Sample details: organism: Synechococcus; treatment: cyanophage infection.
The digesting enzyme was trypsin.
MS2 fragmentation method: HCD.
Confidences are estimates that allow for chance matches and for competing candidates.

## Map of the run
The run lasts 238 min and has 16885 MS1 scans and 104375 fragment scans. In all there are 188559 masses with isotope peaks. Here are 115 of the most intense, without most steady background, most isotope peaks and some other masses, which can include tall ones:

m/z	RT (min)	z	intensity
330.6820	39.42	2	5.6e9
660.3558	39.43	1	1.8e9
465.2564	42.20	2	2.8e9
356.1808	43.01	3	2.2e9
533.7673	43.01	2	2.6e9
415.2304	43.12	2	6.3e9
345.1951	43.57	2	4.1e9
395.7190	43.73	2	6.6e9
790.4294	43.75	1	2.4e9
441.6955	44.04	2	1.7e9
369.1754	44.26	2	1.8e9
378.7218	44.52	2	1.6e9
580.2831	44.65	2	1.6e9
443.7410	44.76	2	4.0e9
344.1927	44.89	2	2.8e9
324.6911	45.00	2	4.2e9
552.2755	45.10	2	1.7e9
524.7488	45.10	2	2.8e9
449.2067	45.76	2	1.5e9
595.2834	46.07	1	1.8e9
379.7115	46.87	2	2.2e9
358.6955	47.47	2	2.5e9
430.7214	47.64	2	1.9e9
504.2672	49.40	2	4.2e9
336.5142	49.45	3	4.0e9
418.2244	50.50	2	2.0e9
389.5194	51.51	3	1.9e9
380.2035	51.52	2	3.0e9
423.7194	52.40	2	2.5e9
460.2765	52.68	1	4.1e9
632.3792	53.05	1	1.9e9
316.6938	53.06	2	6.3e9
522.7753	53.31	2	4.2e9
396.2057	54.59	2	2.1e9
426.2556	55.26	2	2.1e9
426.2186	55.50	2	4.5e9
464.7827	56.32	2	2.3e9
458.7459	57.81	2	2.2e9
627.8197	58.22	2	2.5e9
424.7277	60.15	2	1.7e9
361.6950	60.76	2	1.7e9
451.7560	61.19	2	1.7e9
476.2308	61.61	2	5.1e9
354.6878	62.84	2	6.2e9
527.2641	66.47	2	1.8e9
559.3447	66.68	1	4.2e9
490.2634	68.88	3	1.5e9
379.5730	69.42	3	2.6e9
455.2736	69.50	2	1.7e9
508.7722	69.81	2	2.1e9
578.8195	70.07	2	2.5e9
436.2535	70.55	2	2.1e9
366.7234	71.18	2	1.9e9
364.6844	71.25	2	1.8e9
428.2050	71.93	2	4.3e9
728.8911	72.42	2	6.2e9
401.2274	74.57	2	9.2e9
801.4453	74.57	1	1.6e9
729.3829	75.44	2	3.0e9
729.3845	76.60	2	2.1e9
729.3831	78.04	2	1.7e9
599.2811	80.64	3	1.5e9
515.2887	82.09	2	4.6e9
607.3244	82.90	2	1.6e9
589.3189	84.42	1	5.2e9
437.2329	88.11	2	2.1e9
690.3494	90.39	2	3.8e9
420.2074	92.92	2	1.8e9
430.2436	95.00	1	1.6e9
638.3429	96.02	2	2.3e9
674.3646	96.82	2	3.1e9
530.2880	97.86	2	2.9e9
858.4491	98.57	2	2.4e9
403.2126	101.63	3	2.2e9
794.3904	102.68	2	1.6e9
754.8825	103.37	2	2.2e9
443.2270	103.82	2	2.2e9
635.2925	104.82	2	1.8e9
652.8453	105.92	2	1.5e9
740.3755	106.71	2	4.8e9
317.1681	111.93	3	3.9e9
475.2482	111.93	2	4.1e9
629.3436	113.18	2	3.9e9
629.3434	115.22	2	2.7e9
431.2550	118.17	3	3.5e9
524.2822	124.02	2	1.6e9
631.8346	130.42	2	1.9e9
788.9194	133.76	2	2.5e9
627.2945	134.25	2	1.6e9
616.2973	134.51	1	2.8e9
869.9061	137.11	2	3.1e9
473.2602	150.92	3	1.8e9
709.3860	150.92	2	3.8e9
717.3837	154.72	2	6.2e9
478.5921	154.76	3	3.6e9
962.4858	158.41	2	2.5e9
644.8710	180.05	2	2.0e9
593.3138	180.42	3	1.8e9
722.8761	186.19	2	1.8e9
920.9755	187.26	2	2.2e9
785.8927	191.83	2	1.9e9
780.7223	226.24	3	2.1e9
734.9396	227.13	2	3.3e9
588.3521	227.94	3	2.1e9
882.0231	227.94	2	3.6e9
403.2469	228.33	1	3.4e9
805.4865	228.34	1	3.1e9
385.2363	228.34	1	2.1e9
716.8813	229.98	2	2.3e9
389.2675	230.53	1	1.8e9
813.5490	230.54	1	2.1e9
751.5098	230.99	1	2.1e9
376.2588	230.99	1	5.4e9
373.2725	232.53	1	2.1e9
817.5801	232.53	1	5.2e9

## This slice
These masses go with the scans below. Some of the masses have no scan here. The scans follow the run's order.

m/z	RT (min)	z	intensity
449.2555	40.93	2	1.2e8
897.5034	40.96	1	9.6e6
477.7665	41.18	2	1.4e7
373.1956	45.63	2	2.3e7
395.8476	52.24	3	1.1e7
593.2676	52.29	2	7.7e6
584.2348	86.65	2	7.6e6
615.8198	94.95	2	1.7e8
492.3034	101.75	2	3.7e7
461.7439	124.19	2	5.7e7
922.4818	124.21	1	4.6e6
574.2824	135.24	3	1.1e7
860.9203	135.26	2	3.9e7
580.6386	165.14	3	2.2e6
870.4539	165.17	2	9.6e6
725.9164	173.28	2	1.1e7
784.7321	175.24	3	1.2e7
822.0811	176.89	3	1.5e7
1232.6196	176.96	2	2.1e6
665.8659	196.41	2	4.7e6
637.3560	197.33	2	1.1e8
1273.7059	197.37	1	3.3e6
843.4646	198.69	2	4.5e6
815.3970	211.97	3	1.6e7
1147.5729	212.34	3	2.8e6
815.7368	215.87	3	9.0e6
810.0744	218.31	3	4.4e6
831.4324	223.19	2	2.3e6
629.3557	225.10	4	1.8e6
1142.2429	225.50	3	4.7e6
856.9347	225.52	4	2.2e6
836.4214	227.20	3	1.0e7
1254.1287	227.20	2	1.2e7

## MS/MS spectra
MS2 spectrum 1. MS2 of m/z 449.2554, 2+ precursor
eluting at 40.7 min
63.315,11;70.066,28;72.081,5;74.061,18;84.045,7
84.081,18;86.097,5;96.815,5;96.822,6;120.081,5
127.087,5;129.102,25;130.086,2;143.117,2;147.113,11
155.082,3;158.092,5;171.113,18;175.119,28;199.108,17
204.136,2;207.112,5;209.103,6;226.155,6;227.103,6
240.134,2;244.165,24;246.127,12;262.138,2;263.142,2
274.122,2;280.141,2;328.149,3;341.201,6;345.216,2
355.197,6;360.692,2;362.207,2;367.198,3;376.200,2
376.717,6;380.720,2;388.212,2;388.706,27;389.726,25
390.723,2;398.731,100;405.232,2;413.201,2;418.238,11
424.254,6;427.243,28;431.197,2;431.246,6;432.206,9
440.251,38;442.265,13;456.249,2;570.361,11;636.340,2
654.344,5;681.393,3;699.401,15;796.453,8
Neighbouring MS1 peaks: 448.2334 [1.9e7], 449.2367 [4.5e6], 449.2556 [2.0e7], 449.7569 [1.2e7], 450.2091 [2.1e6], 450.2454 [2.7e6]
Identified fragments: Imm-P (70.066), a1 (74.061), Imm-E-18 (84.045), Imm-K-17 (84.081), y1-18 (129.102), y1-17 (130.086), y1 (147.113), a2 (171.113), b2 (199.108), y2-18 (226.155), internal PE (227.103), y2 (244.165), b3 (328.149), y6-18^2 (341.201), y3 (345.216), internal PEK (355.197), b7-18^2 (367.198), b7^2 (376.200), y7-18^2 (389.726), y7^2 (398.731), y4-18 (424.254), prec-18^2 (440.251), y4 (442.265), b4 (456.249), y5 (570.361), b6-18 (636.340), b6 (654.344), y6-18 (681.393), y6 (699.401), y7 (796.453)
Call: TPEKPTPK
Posterior probability: 0.99

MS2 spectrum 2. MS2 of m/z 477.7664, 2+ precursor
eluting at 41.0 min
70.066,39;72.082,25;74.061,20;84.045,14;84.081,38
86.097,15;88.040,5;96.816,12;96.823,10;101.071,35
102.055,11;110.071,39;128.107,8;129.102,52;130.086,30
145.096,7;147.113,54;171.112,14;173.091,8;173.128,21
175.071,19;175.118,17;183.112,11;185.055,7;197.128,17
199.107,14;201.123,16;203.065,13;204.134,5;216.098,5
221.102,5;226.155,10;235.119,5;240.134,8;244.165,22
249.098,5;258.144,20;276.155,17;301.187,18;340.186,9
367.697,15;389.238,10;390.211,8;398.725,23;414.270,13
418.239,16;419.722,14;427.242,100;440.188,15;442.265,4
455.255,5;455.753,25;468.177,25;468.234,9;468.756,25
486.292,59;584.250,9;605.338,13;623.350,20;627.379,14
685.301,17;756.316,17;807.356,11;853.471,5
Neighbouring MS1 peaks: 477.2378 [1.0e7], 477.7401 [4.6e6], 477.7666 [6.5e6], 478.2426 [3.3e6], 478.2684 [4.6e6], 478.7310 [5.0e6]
Compared with scan 1, the neutral mass is about 57.02 Da heavier. The peaks in common include scan 1's b2, y1, y2 and y4. Moved by the same mass, divided by the ion's charge: that scan's y5 to 627.379, y7 to 853.471, y7^2 to 427.242.
Identified fragments: Imm-P (70.066), a1 (74.061), Imm-E-18 (84.045), Imm-K-17 (84.081), Imm-E (102.055), y1-18 (129.102), y1-17 (130.086), y1 (147.113), a2 (171.112), b2 (199.107), y2-18 (226.155), y2 (244.165), y7-18^2 (418.239), y7^2 (427.242), y4 (442.265), prec-18^2 (468.756), y5 (627.379), y7 (853.471)
Call: TPEK(cam)PTPK
Posterior probability: 0.75
Alternatives: none of these [0.25]

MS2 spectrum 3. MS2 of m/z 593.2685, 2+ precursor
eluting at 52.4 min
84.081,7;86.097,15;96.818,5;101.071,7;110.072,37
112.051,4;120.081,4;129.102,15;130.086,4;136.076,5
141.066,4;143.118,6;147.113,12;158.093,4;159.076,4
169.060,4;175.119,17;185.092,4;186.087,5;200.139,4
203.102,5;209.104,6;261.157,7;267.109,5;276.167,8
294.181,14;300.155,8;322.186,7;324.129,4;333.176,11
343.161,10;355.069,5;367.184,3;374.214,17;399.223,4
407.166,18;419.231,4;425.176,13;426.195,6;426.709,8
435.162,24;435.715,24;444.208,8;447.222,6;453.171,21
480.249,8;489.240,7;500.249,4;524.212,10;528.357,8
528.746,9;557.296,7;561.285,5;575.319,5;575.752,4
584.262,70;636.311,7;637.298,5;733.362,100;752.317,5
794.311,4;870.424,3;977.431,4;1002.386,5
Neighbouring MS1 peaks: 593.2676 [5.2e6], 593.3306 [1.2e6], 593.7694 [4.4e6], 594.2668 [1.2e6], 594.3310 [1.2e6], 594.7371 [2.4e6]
Identified fragments: Imm-Q (101.071), Imm-H (110.072), Imm-F (120.081), y1-17 (158.093), a2 (159.076), b2-18 (169.060), y1 (175.119), internal EH (267.109), internal GEH (324.129), y6^2 (367.184), y3 (374.214), a4 (425.176), y7-18^2 (426.709), b4-18 (435.162), y7^2 (435.715), b4 (453.171), y4 (489.240), y9^2 (528.746), prec-18^2 (584.262), y5 (636.311), y6 (733.362), b7-18 (794.311), y7 (870.424)
Call: EGEHPFDQAR
Posterior probability: 0.99

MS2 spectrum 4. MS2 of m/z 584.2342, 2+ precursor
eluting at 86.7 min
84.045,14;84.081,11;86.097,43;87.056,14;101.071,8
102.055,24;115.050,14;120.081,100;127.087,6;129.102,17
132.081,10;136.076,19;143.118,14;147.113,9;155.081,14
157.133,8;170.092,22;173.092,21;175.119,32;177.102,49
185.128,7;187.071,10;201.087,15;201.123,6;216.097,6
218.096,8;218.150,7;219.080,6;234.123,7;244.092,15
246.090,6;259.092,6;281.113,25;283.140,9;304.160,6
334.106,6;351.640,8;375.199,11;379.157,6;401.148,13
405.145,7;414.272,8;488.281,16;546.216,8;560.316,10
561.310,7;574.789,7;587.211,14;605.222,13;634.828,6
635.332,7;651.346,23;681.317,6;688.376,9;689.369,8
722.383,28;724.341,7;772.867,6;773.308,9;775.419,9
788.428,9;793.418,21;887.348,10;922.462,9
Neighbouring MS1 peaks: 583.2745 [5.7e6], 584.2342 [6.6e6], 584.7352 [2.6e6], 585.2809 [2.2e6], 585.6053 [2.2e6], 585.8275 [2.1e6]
Identified fragments: Imm-E-18 (84.045), Imm-N (87.056), a1 (102.055), Imm-F (120.081), a2 (173.092), b2 (201.087), y2 (281.113), internal PAN (283.140), internal M(ox)AD (334.106), b4-18 (401.148), internal AM(ox)AD (405.145), y5-17 (546.216), b6-18 (587.211), b6 (605.222), b8 (773.308), b9 (887.348)
Call: EAAM(ox)ADPANFD
Posterior probability: 0.60
Alternatives: none of these [0.40]

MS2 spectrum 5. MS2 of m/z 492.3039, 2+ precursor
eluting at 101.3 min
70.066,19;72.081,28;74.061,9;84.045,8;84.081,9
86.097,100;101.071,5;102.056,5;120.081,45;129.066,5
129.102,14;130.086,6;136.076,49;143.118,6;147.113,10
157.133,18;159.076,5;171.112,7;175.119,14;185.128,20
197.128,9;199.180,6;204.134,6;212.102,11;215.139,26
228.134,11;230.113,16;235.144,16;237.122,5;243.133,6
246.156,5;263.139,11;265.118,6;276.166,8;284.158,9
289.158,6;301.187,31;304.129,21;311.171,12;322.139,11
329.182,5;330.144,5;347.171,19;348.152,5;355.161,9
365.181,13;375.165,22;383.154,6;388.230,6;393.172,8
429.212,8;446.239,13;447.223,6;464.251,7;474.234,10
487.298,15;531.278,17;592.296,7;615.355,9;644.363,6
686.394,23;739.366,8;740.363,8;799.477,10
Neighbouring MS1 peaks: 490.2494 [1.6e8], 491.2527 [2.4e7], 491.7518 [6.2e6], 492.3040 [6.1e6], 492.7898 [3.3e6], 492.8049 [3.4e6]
Identified fragments: Imm-Q-17 (84.045), Imm-L/I (86.097), Imm-Q (101.071), a2 (157.133), y1 (175.119), b2 (185.128), y2 (246.156), y4 (487.298), y5 (615.355), y6 (686.394), y7 (799.477)
Call: LAIAQQLAR
Posterior probability: 0.99

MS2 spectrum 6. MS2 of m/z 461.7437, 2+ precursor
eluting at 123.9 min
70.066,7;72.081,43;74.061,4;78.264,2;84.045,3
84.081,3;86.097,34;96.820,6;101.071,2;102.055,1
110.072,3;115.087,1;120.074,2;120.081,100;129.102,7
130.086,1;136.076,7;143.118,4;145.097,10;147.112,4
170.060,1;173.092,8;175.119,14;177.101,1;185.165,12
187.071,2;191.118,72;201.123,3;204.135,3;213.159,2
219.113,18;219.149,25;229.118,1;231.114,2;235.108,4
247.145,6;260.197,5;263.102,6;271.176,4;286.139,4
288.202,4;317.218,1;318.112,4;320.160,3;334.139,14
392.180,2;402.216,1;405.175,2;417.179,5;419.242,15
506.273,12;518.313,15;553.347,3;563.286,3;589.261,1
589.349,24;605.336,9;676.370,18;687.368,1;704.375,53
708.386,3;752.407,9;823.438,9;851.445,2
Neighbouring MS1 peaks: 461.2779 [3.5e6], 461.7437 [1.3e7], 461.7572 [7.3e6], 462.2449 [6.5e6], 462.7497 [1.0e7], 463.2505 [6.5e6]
Identified fragments: Imm-V (72.081), Imm-L/I (86.097), Imm-F (120.081), y1 (175.119), internal DA (187.071), a2 (191.118), b2 (219.113), internal VM (231.114), internal FD-28 (235.108), internal FD (263.102), y2-17 (271.176), internal DAV (286.139), y2 (288.202), b3 (334.139), y3-17 (402.216), b4 (405.175), internal DAVM (417.179), y3 (419.242), y4 (518.313), y5 (589.349), y6 (704.375), y7 (851.445)
Call: AFDAVMLR
Posterior probability: 0.99

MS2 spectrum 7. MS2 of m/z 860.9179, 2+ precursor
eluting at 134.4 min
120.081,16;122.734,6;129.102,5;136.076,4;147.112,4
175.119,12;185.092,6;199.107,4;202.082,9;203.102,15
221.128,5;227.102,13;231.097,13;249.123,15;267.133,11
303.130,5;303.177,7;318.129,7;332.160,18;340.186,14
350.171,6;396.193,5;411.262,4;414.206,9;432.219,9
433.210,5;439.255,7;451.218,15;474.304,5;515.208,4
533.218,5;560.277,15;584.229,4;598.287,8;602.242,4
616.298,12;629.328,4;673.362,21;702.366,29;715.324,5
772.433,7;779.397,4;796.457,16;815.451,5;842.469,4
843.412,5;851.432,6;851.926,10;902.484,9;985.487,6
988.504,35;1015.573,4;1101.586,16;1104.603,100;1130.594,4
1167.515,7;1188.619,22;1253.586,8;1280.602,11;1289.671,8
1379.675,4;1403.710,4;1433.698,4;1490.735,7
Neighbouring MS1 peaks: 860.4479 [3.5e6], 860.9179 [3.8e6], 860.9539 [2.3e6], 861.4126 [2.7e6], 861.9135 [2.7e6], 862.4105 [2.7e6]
Identified fragments: y1 (175.119), a2 (203.102), b2 (231.097), internal SNT (303.130), y2 (303.177), b3 (318.129), y3-18 (414.206), y3 (432.219), b5-18 (515.208), b5 (533.218), y4 (560.277), b6-18 (602.242), y5 (673.362), b7-18 (715.324), y6 (772.433), y8 (988.504), y9 (1101.586), y10 (1188.619), y11 (1289.671), y12 (1403.710), y13 (1490.735)
Call: TESNTSIESVLQEQR
Posterior probability: 0.99

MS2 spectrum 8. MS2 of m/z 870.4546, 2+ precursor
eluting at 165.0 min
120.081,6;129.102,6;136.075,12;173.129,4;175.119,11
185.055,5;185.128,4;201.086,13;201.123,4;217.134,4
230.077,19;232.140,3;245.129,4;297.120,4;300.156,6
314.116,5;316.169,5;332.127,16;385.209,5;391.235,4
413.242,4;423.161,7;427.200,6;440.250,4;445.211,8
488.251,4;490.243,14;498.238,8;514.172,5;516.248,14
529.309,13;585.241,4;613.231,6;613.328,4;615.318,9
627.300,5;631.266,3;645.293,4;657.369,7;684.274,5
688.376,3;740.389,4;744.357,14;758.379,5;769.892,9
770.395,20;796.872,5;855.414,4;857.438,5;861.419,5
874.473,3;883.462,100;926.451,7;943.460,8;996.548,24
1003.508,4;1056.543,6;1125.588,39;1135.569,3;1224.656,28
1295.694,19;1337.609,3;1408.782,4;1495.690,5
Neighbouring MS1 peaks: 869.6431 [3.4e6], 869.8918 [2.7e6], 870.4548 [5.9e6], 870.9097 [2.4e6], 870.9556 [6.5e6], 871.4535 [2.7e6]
Identified fragments: internal SL-28 (173.129), y1 (175.119), internal LA (185.128), b2 (201.086), internal SL (201.123), internal ML (245.129), internal AVE (300.156), b3-18 (314.116), internal AML (316.169), b3 (332.127), internal LAVE (413.242), b4-18 (427.200), b4 (445.211), a5 (488.251), b5-18 (498.238), b5 (516.248), y5 (529.309), b6 (615.318), y6 (657.369), b7 (744.357), b8 (857.438), y8 (883.462), y9 (996.548), y10 (1125.588), y11 (1224.656), y12 (1295.694), y13 (1408.782)
Call: EAMLAVEIPEQPGSLR
Posterior probability: 0.99

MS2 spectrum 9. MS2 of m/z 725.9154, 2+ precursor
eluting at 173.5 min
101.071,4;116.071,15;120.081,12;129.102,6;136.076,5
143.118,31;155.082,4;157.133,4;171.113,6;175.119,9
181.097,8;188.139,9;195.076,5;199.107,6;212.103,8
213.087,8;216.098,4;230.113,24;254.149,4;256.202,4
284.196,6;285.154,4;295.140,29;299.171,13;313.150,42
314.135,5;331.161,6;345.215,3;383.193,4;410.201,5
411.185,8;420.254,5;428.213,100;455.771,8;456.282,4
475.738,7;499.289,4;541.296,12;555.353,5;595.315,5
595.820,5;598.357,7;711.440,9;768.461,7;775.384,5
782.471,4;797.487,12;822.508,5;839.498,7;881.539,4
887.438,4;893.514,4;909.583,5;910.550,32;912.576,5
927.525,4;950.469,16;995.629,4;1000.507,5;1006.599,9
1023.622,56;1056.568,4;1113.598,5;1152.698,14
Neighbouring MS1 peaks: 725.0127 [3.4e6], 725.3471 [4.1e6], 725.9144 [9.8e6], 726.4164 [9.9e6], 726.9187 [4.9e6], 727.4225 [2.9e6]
Identified fragments: Imm-Q (101.071), y1 (116.071), internal PT-28 (171.113), internal PT-18 (181.097), internal PT (199.107), y2-18 (212.103), y2-17 (213.087), internal TN (216.098), y2 (230.113), y3-18 (313.150), y3-17 (314.135), y3 (331.161), y4-18 (410.201), y4-17 (411.185), b8^2 (420.254), y4 (428.213), b9^2 (455.771), internal LKDV (456.282), b5 (499.289), y5 (541.296), y6-17 (595.315), b6 (598.357), b7 (711.440), b8 (839.498), b9-17 (893.514), a10 (995.629), b10-17 (1006.599), b10 (1023.622)
Call: AALKDVLQAIPTNP
Posterior probability: 0.99

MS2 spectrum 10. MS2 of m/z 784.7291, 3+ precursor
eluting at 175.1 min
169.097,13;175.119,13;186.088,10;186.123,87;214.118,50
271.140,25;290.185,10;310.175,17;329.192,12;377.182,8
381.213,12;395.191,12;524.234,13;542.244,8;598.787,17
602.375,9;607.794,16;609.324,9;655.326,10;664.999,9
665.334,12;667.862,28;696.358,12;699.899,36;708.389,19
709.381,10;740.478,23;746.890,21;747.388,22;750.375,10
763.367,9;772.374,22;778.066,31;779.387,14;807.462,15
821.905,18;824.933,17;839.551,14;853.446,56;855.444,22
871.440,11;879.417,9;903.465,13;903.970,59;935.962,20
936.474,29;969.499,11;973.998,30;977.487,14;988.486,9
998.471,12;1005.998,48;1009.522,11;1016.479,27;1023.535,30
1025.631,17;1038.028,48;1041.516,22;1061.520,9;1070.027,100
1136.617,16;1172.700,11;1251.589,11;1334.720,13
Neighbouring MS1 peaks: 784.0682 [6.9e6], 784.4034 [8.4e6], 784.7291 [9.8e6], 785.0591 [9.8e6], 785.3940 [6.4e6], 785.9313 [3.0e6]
Identified fragments: y1 (175.119), internal GAG (186.088), a2 (186.123), b2 (214.118), b3 (271.140), y3-18 (329.192), y5 (602.375), y13^2 (746.890), y13^2+i (747.388), y15^2 (824.933), y16^2 (853.446), y8 (903.465), y17^2 (903.970), y19-64^2 (973.998), y18^2 (977.487), y19^2 (1005.998), y20-64^2 (1009.522), y21-64^2 (1038.028), y20^2 (1041.516), y21-17^2 (1061.520), y21^2 (1070.027)
Call: NVGAGM(ox)TGGVTFLLDEGDRVTAR
Posterior probability: 0.90

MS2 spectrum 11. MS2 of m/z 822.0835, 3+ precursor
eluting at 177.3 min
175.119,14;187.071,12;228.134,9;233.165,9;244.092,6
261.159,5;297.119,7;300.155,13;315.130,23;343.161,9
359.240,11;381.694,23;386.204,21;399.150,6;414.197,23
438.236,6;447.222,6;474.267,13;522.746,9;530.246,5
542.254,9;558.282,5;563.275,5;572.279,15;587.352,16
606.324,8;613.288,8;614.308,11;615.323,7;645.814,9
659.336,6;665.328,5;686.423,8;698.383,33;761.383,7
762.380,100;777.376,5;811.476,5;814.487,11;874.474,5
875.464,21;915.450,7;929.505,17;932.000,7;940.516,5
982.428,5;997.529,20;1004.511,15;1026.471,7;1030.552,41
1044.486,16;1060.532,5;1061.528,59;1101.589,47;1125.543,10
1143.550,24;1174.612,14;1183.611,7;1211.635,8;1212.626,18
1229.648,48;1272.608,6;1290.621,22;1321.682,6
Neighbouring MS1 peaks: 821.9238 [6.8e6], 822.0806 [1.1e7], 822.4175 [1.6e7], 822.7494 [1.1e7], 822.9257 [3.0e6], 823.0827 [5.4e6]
Identified fragments: y1 (175.119), internal GE (187.071), internal FI-28 (233.165), internal FI (261.159), internal GEI (300.155), y6^2 (381.694), internal KEQ (386.204), b4-18 (399.150), y7^2 (438.236), internal FIGE (447.222), b9^2 (522.746), b5 (530.246), b10-18^2 (563.275), b10^2 (572.279), b11^2 (645.814), y5 (665.328), y6-64 (698.383), y6 (762.380), y7 (875.464), b8 (915.450), y9-64 (997.529), y8 (1004.511), b9-18 (1026.471), b9 (1044.486), y9 (1061.528), b10-18 (1125.543), b10 (1143.550), y10 (1174.612), b11-18 (1272.608), b11 (1290.621), y11 (1321.682)
Call: ETGEIKEQEVFIGELPLM(ox)TER
Posterior probability: 0.99

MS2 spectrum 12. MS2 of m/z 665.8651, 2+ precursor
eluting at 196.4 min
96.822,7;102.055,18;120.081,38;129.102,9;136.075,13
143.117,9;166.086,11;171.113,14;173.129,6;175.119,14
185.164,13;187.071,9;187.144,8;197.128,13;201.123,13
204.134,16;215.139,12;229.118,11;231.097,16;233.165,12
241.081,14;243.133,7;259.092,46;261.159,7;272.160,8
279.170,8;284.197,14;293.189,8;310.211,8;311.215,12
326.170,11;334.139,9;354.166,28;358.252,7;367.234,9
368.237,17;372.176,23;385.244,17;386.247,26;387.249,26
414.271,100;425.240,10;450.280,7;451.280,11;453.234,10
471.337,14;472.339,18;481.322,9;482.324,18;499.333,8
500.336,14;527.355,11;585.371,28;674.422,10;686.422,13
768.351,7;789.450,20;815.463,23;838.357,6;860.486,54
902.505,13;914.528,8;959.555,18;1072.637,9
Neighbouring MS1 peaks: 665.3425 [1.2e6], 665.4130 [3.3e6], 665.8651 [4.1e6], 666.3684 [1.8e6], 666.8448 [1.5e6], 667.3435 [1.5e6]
Identified fragments: -
Call: not identified

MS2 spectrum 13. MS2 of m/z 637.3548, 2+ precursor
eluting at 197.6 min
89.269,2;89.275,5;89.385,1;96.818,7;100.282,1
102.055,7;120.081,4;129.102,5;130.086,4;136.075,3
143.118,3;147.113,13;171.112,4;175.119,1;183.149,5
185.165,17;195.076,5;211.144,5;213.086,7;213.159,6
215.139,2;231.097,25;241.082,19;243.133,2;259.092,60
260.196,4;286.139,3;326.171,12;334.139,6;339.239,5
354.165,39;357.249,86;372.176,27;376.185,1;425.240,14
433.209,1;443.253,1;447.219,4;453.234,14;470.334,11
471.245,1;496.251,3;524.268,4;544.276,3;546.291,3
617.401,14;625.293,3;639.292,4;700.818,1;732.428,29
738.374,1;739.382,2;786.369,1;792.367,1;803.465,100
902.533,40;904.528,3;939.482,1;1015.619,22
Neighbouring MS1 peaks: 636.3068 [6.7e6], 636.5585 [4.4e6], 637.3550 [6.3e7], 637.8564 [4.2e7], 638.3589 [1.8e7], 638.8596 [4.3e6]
Identified fragments: a1 (102.055), Imm-F (120.081), y1-18 (129.102), y1-17 (130.086), internal VA-28 (143.118), y1 (147.113), internal VA (171.112), internal LP-28 (183.149), internal LV-28 (185.165), internal LP (211.144), internal LV (213.159), internal EL-28 (215.139), a2 (231.097), b2-18 (241.082), internal EL (243.133), b2 (259.092), y2 (260.196), internal VAD (286.139), internal ADF (334.139), y3-18 (339.239), b3-18 (354.165), y3 (357.249), b3 (372.176), internal DFL (376.185), internal VADF (433.209), y8-17^2 (443.253), b4-18 (453.234), y4 (470.334), b4 (471.245), b5-18 (524.268), y5 (617.401), b6-18 (639.292), y6 (732.428), b7-18 (786.369), y7 (803.465), y8 (902.533), y9 (1015.619)
Call: EELVADFLPLK
Posterior probability: 0.99

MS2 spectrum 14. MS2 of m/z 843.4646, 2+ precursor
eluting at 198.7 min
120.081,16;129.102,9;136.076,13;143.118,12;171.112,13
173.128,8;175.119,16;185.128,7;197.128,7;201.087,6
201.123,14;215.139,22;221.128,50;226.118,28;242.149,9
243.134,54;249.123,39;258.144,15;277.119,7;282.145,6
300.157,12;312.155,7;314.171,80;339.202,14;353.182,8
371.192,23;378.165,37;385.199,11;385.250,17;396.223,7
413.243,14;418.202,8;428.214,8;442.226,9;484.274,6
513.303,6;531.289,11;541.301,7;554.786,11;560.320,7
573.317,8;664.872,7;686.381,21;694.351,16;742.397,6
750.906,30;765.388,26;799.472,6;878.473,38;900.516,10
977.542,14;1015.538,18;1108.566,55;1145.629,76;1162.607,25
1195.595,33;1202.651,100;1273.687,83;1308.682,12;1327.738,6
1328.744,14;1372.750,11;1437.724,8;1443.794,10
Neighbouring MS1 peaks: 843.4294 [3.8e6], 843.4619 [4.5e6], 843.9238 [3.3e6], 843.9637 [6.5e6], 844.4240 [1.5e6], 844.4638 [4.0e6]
Identified fragments: Imm-Y (136.076), internal AV-28 (143.118), internal AV (171.112), y1 (175.119), internal LA (185.128), internal EA (201.087), a2 (215.139), internal AGP (226.118), internal AVA (242.149), b2 (243.134), internal EAV-18 (282.145), internal EAV (300.157), b3 (314.171), internal EAVA (371.192), b4 (413.243), y3 (418.202), b5 (484.274), a6 (513.303), y4 (531.289), b6 (541.301), y10^2 (573.317), y5 (694.351), y6 (765.388), y7 (878.473), y8 (977.542), y10 (1145.629), y11 (1202.651), y12 (1273.687), y13 (1372.750), y14 (1443.794)
Call: IEAVAGPAVLAYLNER
Posterior probability: 0.99

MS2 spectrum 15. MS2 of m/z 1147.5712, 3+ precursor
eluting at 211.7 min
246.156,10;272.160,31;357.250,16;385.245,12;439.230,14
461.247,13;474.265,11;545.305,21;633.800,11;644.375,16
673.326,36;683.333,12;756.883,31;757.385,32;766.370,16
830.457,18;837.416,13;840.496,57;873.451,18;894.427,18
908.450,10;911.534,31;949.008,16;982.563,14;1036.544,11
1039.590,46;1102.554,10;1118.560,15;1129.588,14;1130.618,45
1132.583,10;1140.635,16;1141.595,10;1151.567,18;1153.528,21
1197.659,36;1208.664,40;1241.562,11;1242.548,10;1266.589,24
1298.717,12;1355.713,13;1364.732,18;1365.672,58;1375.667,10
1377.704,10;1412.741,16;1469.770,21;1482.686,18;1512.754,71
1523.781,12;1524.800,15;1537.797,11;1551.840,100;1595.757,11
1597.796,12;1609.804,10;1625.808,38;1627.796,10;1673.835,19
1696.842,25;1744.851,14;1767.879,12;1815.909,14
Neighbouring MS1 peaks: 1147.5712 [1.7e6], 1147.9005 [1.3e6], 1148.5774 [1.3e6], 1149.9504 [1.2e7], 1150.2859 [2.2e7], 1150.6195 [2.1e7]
Identified fragments: y2 (246.156), y4 (474.265), y5 (545.305), b12^2 (633.800), y6 (644.375), b13^2 (683.333), b14^2 (756.883), b14^2+i (757.385), b7 (766.370), y19^2 (837.416), y8 (840.496), b8 (894.427), y21^2 (908.450), y9 (911.534), y10 (982.563), y11 (1039.590), y12 (1140.635), b11 (1153.528), y13 (1197.659), b12 (1266.589), y14 (1298.717), y15 (1355.713), b13 (1365.672), y16 (1412.741), y17 (1469.770), b14 (1512.754), b15 (1625.808), y19 (1673.835), b16 (1696.842), y20 (1744.851), b17 (1767.879), y21 (1815.909)
Call: TDLHDALQGSDLVFIAAGM(ox)GGGTGTGAAPVVAEVAR
Posterior probability: 0.99

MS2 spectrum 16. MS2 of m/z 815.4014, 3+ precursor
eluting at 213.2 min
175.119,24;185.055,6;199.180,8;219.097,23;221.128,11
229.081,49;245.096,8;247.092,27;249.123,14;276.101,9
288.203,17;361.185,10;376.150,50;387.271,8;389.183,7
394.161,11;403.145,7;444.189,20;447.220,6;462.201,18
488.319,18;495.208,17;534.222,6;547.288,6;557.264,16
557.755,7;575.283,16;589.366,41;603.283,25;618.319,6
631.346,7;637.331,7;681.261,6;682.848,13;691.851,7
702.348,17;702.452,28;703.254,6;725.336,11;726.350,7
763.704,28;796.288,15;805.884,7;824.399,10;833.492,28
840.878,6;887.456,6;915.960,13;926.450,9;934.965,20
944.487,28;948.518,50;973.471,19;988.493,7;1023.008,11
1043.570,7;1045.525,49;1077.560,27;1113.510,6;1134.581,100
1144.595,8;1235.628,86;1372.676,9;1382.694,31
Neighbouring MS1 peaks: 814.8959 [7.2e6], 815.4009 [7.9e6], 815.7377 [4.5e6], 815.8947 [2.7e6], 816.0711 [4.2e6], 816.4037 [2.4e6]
Identified fragments: y1 (175.119), internal M(ox)GA (276.101), y3 (361.185), internal M(ox)GAI (389.183), b5-18 (444.189), b5 (462.201), a6 (547.288), b6 (575.283), y5 (603.283), y6 (702.348), y17-17^2 (926.450), y17^2 (934.965), y8 (944.487), y9 (1045.525), y10 (1144.595), y12 (1372.676)
Call: SVM(ox)GAIPGGWVNNVTELVNQGER isolated at M+1
Posterior probability: 0.90

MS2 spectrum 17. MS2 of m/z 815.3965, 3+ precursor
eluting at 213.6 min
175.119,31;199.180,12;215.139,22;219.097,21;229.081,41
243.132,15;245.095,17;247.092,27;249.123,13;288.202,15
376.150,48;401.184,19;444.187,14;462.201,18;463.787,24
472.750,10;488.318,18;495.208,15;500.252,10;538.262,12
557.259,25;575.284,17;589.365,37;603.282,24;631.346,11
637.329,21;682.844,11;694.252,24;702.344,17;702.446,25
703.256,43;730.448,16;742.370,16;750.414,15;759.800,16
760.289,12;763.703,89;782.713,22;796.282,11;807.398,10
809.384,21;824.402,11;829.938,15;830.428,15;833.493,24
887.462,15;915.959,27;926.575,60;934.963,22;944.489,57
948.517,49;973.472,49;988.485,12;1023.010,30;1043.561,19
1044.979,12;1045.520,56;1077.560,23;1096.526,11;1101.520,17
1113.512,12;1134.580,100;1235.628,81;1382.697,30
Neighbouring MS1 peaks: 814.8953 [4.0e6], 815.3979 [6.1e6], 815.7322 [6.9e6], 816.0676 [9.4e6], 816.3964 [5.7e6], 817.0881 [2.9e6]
Identified fragments: y1 (175.119), b4 (401.184), y8^2 (472.750), b5 (500.252), y4 (538.262), y5 (637.329), y6 (750.414), y15^2 (829.938), y17^2 (915.959), y8 (944.489), y9 (1043.561)
Call: VGPM(ox)VNGDGLATSWVGHIVFTDR
Posterior probability: 0.85
Alternatives: none of these [0.15]

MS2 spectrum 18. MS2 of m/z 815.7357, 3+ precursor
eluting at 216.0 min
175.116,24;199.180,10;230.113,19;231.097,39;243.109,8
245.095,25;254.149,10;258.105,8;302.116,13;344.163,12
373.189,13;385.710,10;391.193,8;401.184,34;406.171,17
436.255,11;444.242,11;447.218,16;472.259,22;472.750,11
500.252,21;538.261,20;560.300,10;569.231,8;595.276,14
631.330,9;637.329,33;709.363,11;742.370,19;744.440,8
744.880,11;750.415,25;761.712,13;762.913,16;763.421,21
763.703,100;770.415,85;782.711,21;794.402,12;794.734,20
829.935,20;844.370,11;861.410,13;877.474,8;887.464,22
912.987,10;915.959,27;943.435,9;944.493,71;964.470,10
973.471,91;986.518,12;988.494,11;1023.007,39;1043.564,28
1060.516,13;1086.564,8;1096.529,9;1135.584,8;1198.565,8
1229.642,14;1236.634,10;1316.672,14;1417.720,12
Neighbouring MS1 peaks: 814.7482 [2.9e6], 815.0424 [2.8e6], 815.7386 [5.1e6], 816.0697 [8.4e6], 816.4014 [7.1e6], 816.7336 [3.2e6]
Relative to scan 17, this peptide measures about 1.02 Da heavier. Shared peaks include scan 17's y4, y5, y6, y8, y8^2, y9, y15^2 and y17^2.
Identified fragments: y1 (175.116), internal PM(ox) (245.095), b3 (254.149), internal GPM(ox) (302.116), internal PM(ox)V (344.163), a4 (373.189), y3 (391.193), b4 (401.184), b5-64 (436.255), y7^2 (444.242), a5 (472.259), y8^2 (472.750), b5 (500.252), y4 (538.261), y5 (637.329), y12^2 (709.363), y13^2 (744.880), y6 (750.415), y21^3 (763.703), y22^3 (782.711), prec-64^3 (794.402), prec-64^3+i (794.734), y15^2 (829.935), y7 (887.464), y17^2 (915.959), y8 (944.493), y18-18^2 (964.470), y18^2 (973.471), y19^2 (1023.007), y9 (1043.564), y20^2 (1096.529), y10 (1229.642), y11 (1316.672), y12 (1417.720)
Call: VGPM(ox)VN(deam)GDGLATSWVGHIVFTDR
Posterior probability: 0.98

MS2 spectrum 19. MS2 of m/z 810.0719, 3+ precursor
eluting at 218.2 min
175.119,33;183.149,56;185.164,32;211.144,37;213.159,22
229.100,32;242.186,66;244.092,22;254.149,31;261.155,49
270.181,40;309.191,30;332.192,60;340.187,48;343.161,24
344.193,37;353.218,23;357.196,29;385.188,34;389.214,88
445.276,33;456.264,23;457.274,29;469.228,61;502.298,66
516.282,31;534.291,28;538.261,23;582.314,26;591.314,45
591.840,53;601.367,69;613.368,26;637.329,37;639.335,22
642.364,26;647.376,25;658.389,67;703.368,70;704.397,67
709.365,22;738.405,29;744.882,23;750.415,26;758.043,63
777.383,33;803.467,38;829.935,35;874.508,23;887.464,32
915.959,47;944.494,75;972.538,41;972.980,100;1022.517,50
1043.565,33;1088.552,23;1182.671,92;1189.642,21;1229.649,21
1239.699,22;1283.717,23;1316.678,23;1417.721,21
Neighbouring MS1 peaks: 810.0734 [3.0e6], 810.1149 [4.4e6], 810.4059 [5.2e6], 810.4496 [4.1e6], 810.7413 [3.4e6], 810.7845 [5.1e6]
Relative to scan 17, this peptide measures about 15.97 Da lighter. Recurring here: that scan's y1, y4, y5, y6, y8, y9, y15^2 and y17^2.
Identified fragments: y1 (175.119), b3 (254.149), internal GDGL (343.161), a4 (357.196), b4 (385.188), y4 (538.261), y5 (637.329), y12^2 (709.365), y13^2 (744.882), y6 (750.415), y21^3 (758.043), y15^2 (829.935), y7 (887.464), y17^2 (915.959), y8 (944.494), y18^2 (972.980), y19^2 (1022.517), y9 (1043.565), y10 (1229.649), y11 (1316.678), y12 (1417.721)
Call: VGPMVNGDGLATSWVGHIVFTDR
Posterior probability: 0.99

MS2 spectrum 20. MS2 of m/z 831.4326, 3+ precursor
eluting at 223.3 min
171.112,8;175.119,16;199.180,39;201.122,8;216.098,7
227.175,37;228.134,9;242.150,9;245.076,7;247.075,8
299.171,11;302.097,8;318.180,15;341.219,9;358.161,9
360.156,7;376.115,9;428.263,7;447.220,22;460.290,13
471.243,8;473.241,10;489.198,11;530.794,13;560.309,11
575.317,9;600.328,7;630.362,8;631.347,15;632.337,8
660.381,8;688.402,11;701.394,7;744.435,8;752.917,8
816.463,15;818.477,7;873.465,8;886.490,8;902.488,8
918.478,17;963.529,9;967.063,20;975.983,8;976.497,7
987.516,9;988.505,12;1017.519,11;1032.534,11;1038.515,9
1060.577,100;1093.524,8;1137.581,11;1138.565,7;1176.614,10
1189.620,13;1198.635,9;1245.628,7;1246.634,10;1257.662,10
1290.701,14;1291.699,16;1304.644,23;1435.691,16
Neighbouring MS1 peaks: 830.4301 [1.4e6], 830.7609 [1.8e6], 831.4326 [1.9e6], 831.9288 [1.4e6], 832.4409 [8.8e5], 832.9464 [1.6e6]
Identified fragments: y1 (175.119), internal GAL (242.150), internal MDE (376.115), y4 (460.290), internal LLMD (473.241), internal DEPF (489.198), y10^2 (530.794), y5 (575.317), y6 (688.402), y8 (816.463), y9 (963.529), y10 (1060.577), y11 (1189.620), y12 (1304.644), y13 (1435.691)
Call: ALSINPSM(ox)LLMDEPFGALDALTR isolated at M+1
Posterior probability: 0.75
Alternatives: none of these [0.25]

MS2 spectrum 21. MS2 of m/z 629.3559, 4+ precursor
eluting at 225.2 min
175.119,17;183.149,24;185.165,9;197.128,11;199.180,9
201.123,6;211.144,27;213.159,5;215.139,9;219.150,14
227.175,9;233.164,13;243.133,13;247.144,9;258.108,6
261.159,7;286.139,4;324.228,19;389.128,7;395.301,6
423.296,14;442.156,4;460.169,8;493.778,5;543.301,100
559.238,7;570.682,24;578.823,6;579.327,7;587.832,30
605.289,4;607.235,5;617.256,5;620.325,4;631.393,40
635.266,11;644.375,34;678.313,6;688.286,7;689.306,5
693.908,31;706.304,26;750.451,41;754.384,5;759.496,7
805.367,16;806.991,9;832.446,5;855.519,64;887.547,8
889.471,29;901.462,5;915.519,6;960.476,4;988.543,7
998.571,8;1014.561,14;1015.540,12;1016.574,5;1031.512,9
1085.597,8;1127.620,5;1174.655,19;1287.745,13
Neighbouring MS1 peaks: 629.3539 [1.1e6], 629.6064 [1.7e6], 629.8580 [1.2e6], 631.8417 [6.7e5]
Identified fragments: y1 (175.119), internal PL-28 (183.149), internal LV-28 (185.165), internal VP (197.128), internal LL-28 (199.180), internal PL (211.144), internal LV (213.159), a2 (219.150), internal LL (227.175), internal FL-28 (233.164), b2 (247.144), internal EQ (258.108), internal FL (261.159), internal DAV (286.139), internal PLL (324.228), internal SDAD (389.128), internal VPLL (423.296), y15^3 (570.682), y10-18^2 (578.823), y10-18^2+i (579.327), y10^2 (587.832), b6-18 (617.256), y5 (631.393), b6 (635.266), y11^2 (644.375), a7 (678.313), y12^2 (693.908), b7 (706.304), y13^2 (750.451), b8 (805.367), y14^2 (806.991), y15^2 (855.519), y7 (887.547), y8-18 (998.571), y10 (1174.655), y11 (1287.745)
Call: FVSDADAVPLLVLGTEQKPFLVR
Posterior probability: 0.99

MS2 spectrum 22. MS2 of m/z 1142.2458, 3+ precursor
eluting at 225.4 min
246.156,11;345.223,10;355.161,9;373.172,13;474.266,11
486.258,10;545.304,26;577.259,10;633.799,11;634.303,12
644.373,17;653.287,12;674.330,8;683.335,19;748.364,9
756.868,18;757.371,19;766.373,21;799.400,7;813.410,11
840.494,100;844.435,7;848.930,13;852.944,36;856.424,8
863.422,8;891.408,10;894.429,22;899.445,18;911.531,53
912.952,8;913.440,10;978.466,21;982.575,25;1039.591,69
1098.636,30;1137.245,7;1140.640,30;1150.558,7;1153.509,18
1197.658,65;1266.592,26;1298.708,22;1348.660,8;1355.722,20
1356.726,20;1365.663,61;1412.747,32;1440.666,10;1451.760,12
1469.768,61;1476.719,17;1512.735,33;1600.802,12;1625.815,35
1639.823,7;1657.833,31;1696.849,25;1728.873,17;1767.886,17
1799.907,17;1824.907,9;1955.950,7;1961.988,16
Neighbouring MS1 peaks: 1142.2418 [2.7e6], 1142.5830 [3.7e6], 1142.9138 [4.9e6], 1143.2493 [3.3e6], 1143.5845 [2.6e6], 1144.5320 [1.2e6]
Compared with scan 15, the neutral mass is about 15.98 Da lighter. Shared peaks include that scan's y10, y11, y12, y13, y14, y15, y16 and y17. Shifted by that mass: scan 15's y19 to 1657.833, y20 to 1728.873, y21 to 1799.907.
Identified fragments: y2 (246.156), y3 (345.223), internal GSDL (373.172), y4 (474.266), y5 (545.304), b11^2 (577.259), b12^2 (633.799), b12^2+i (634.303), y6 (644.373), b6 (653.287), b13-18^2 (674.330), b13^2 (683.335), b7-18 (748.364), b14^2 (756.868), b14^2+i (757.371), b7 (766.373), b15^2 (813.410), y8 (840.494), b16^2 (848.930), y20-17^2 (856.424), b8 (894.429), y9 (911.531), b18^2 (912.952), y10 (982.575), y11 (1039.591), y12 (1140.640), b11 (1153.509), y13 (1197.658), b12 (1266.592), y14 (1298.708), y15 (1355.722), y15+i (1356.726), b13 (1365.663), y16 (1412.747), y17-18 (1451.760), y17 (1469.768), b14 (1512.735), y18 (1600.802), b15 (1625.815), y19-18 (1639.823), y19 (1657.833), b16 (1696.849), y20 (1728.873), b17 (1767.886), y21 (1799.907), b18 (1824.907), b19 (1955.950)
Call: TDLHDALQGSDLVFIAAGMGGGTGTGAAPVVAEVAR
Posterior probability: 0.99

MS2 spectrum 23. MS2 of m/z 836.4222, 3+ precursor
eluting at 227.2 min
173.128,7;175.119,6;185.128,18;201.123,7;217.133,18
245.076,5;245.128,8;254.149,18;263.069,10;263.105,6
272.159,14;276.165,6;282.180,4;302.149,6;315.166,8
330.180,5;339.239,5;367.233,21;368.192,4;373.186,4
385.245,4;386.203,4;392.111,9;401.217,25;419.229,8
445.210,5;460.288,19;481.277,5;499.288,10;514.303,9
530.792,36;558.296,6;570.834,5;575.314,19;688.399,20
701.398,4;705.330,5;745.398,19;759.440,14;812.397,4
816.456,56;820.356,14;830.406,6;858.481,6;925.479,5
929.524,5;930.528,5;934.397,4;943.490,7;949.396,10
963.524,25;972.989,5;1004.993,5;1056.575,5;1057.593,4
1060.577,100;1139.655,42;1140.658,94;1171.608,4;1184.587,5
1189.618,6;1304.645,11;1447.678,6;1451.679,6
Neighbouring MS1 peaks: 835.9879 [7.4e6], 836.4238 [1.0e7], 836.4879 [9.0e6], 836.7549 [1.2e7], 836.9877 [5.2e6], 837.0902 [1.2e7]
Identified fragments: internal LS-28 (173.128), y1 (175.119), b2 (185.128), internal LS (201.123), internal PF-28 (217.133), internal DE (245.076), internal PF (245.128), b3-18 (254.149), internal M(ox)D (263.069), b3 (272.159), y2 (276.165), internal PFG (302.149), internal SIN (315.166), b4-18 (367.233), internal PFGA (373.186), b4 (385.245), internal M(ox)DE (392.111), internal PSM(ox)L (445.210), y4 (460.288), b5-18 (481.277), b5 (499.288), y10^2 (530.792), internal PSM(ox)LL (558.296), y5 (575.314), y6 (688.399), internal PSM(ox)LLM(ox) (705.330), y7 (759.440), b8-18 (812.397), y8 (816.456), b8 (830.406), b9-18 (925.479), b9 (943.490), y9 (963.524), y18-64^2 (972.989), y18^2 (1004.993), b10 (1056.575), y10 (1060.577), y11-18 (1171.608), y11 (1189.618), y12 (1304.645), b13 (1447.678), y13 (1451.679)
Call: ALSINPSM(ox)LLM(ox)DEPFGALDALTR
Posterior probability: 0.99

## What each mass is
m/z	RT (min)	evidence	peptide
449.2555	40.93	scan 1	TPEKPTPK
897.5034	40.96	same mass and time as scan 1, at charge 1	TPEKPTPK
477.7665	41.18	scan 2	TPEK(cam)PTPK (uncertain)
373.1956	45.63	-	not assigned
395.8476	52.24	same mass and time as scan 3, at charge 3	EGEHPFDQAR
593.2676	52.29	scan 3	EGEHPFDQAR
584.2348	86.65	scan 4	EAAM(ox)ADPANFD (uncertain)
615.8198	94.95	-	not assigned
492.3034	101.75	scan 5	LAIAQQLAR
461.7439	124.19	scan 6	AFDAVMLR
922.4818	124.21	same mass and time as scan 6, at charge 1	AFDAVMLR
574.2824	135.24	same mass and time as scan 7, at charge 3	TESNTSIESVLQEQR
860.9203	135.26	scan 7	TESNTSIESVLQEQR
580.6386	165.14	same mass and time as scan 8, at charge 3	EAMLAVEIPEQPGSLR
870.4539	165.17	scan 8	EAMLAVEIPEQPGSLR
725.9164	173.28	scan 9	AALKDVLQAIPTNP
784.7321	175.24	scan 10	NVGAGM(ox)TGGVTFLLDEGDRVTAR
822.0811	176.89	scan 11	ETGEIKEQEVFIGELPLM(ox)TER
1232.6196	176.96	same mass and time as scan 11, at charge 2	ETGEIKEQEVFIGELPLM(ox)TER
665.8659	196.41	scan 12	not assigned
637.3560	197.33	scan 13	EELVADFLPLK
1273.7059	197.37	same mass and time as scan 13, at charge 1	EELVADFLPLK
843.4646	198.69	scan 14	IEAVAGPAVLAYLNER
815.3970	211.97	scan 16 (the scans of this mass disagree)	SVM(ox)GAIPGGWVNNVTELVNQGER isolated at M+1
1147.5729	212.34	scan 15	TDLHDALQGSDLVFIAAGM(ox)GGGTGTGAAPVVAEVAR
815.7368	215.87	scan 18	VGPM(ox)VN(deam)GDGLATSWVGHIVFTDR
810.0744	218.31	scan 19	VGPMVNGDGLATSWVGHIVFTDR
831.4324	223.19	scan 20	ALSINPSM(ox)LLMDEPFGALDALTR isolated at M+1 (uncertain)
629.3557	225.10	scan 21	FVSDADAVPLLVLGTEQKPFLVR
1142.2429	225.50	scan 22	TDLHDALQGSDLVFIAAGMGGGTGTGAAPVVAEVAR
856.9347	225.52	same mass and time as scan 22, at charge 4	TDLHDALQGSDLVFIAAGMGGGTGTGAAPVVAEVAR
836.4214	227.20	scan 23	ALSINPSM(ox)LLM(ox)DEPFGALDALTR
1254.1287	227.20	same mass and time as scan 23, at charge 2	ALSINPSM(ox)LLM(ox)DEPFGALDALTR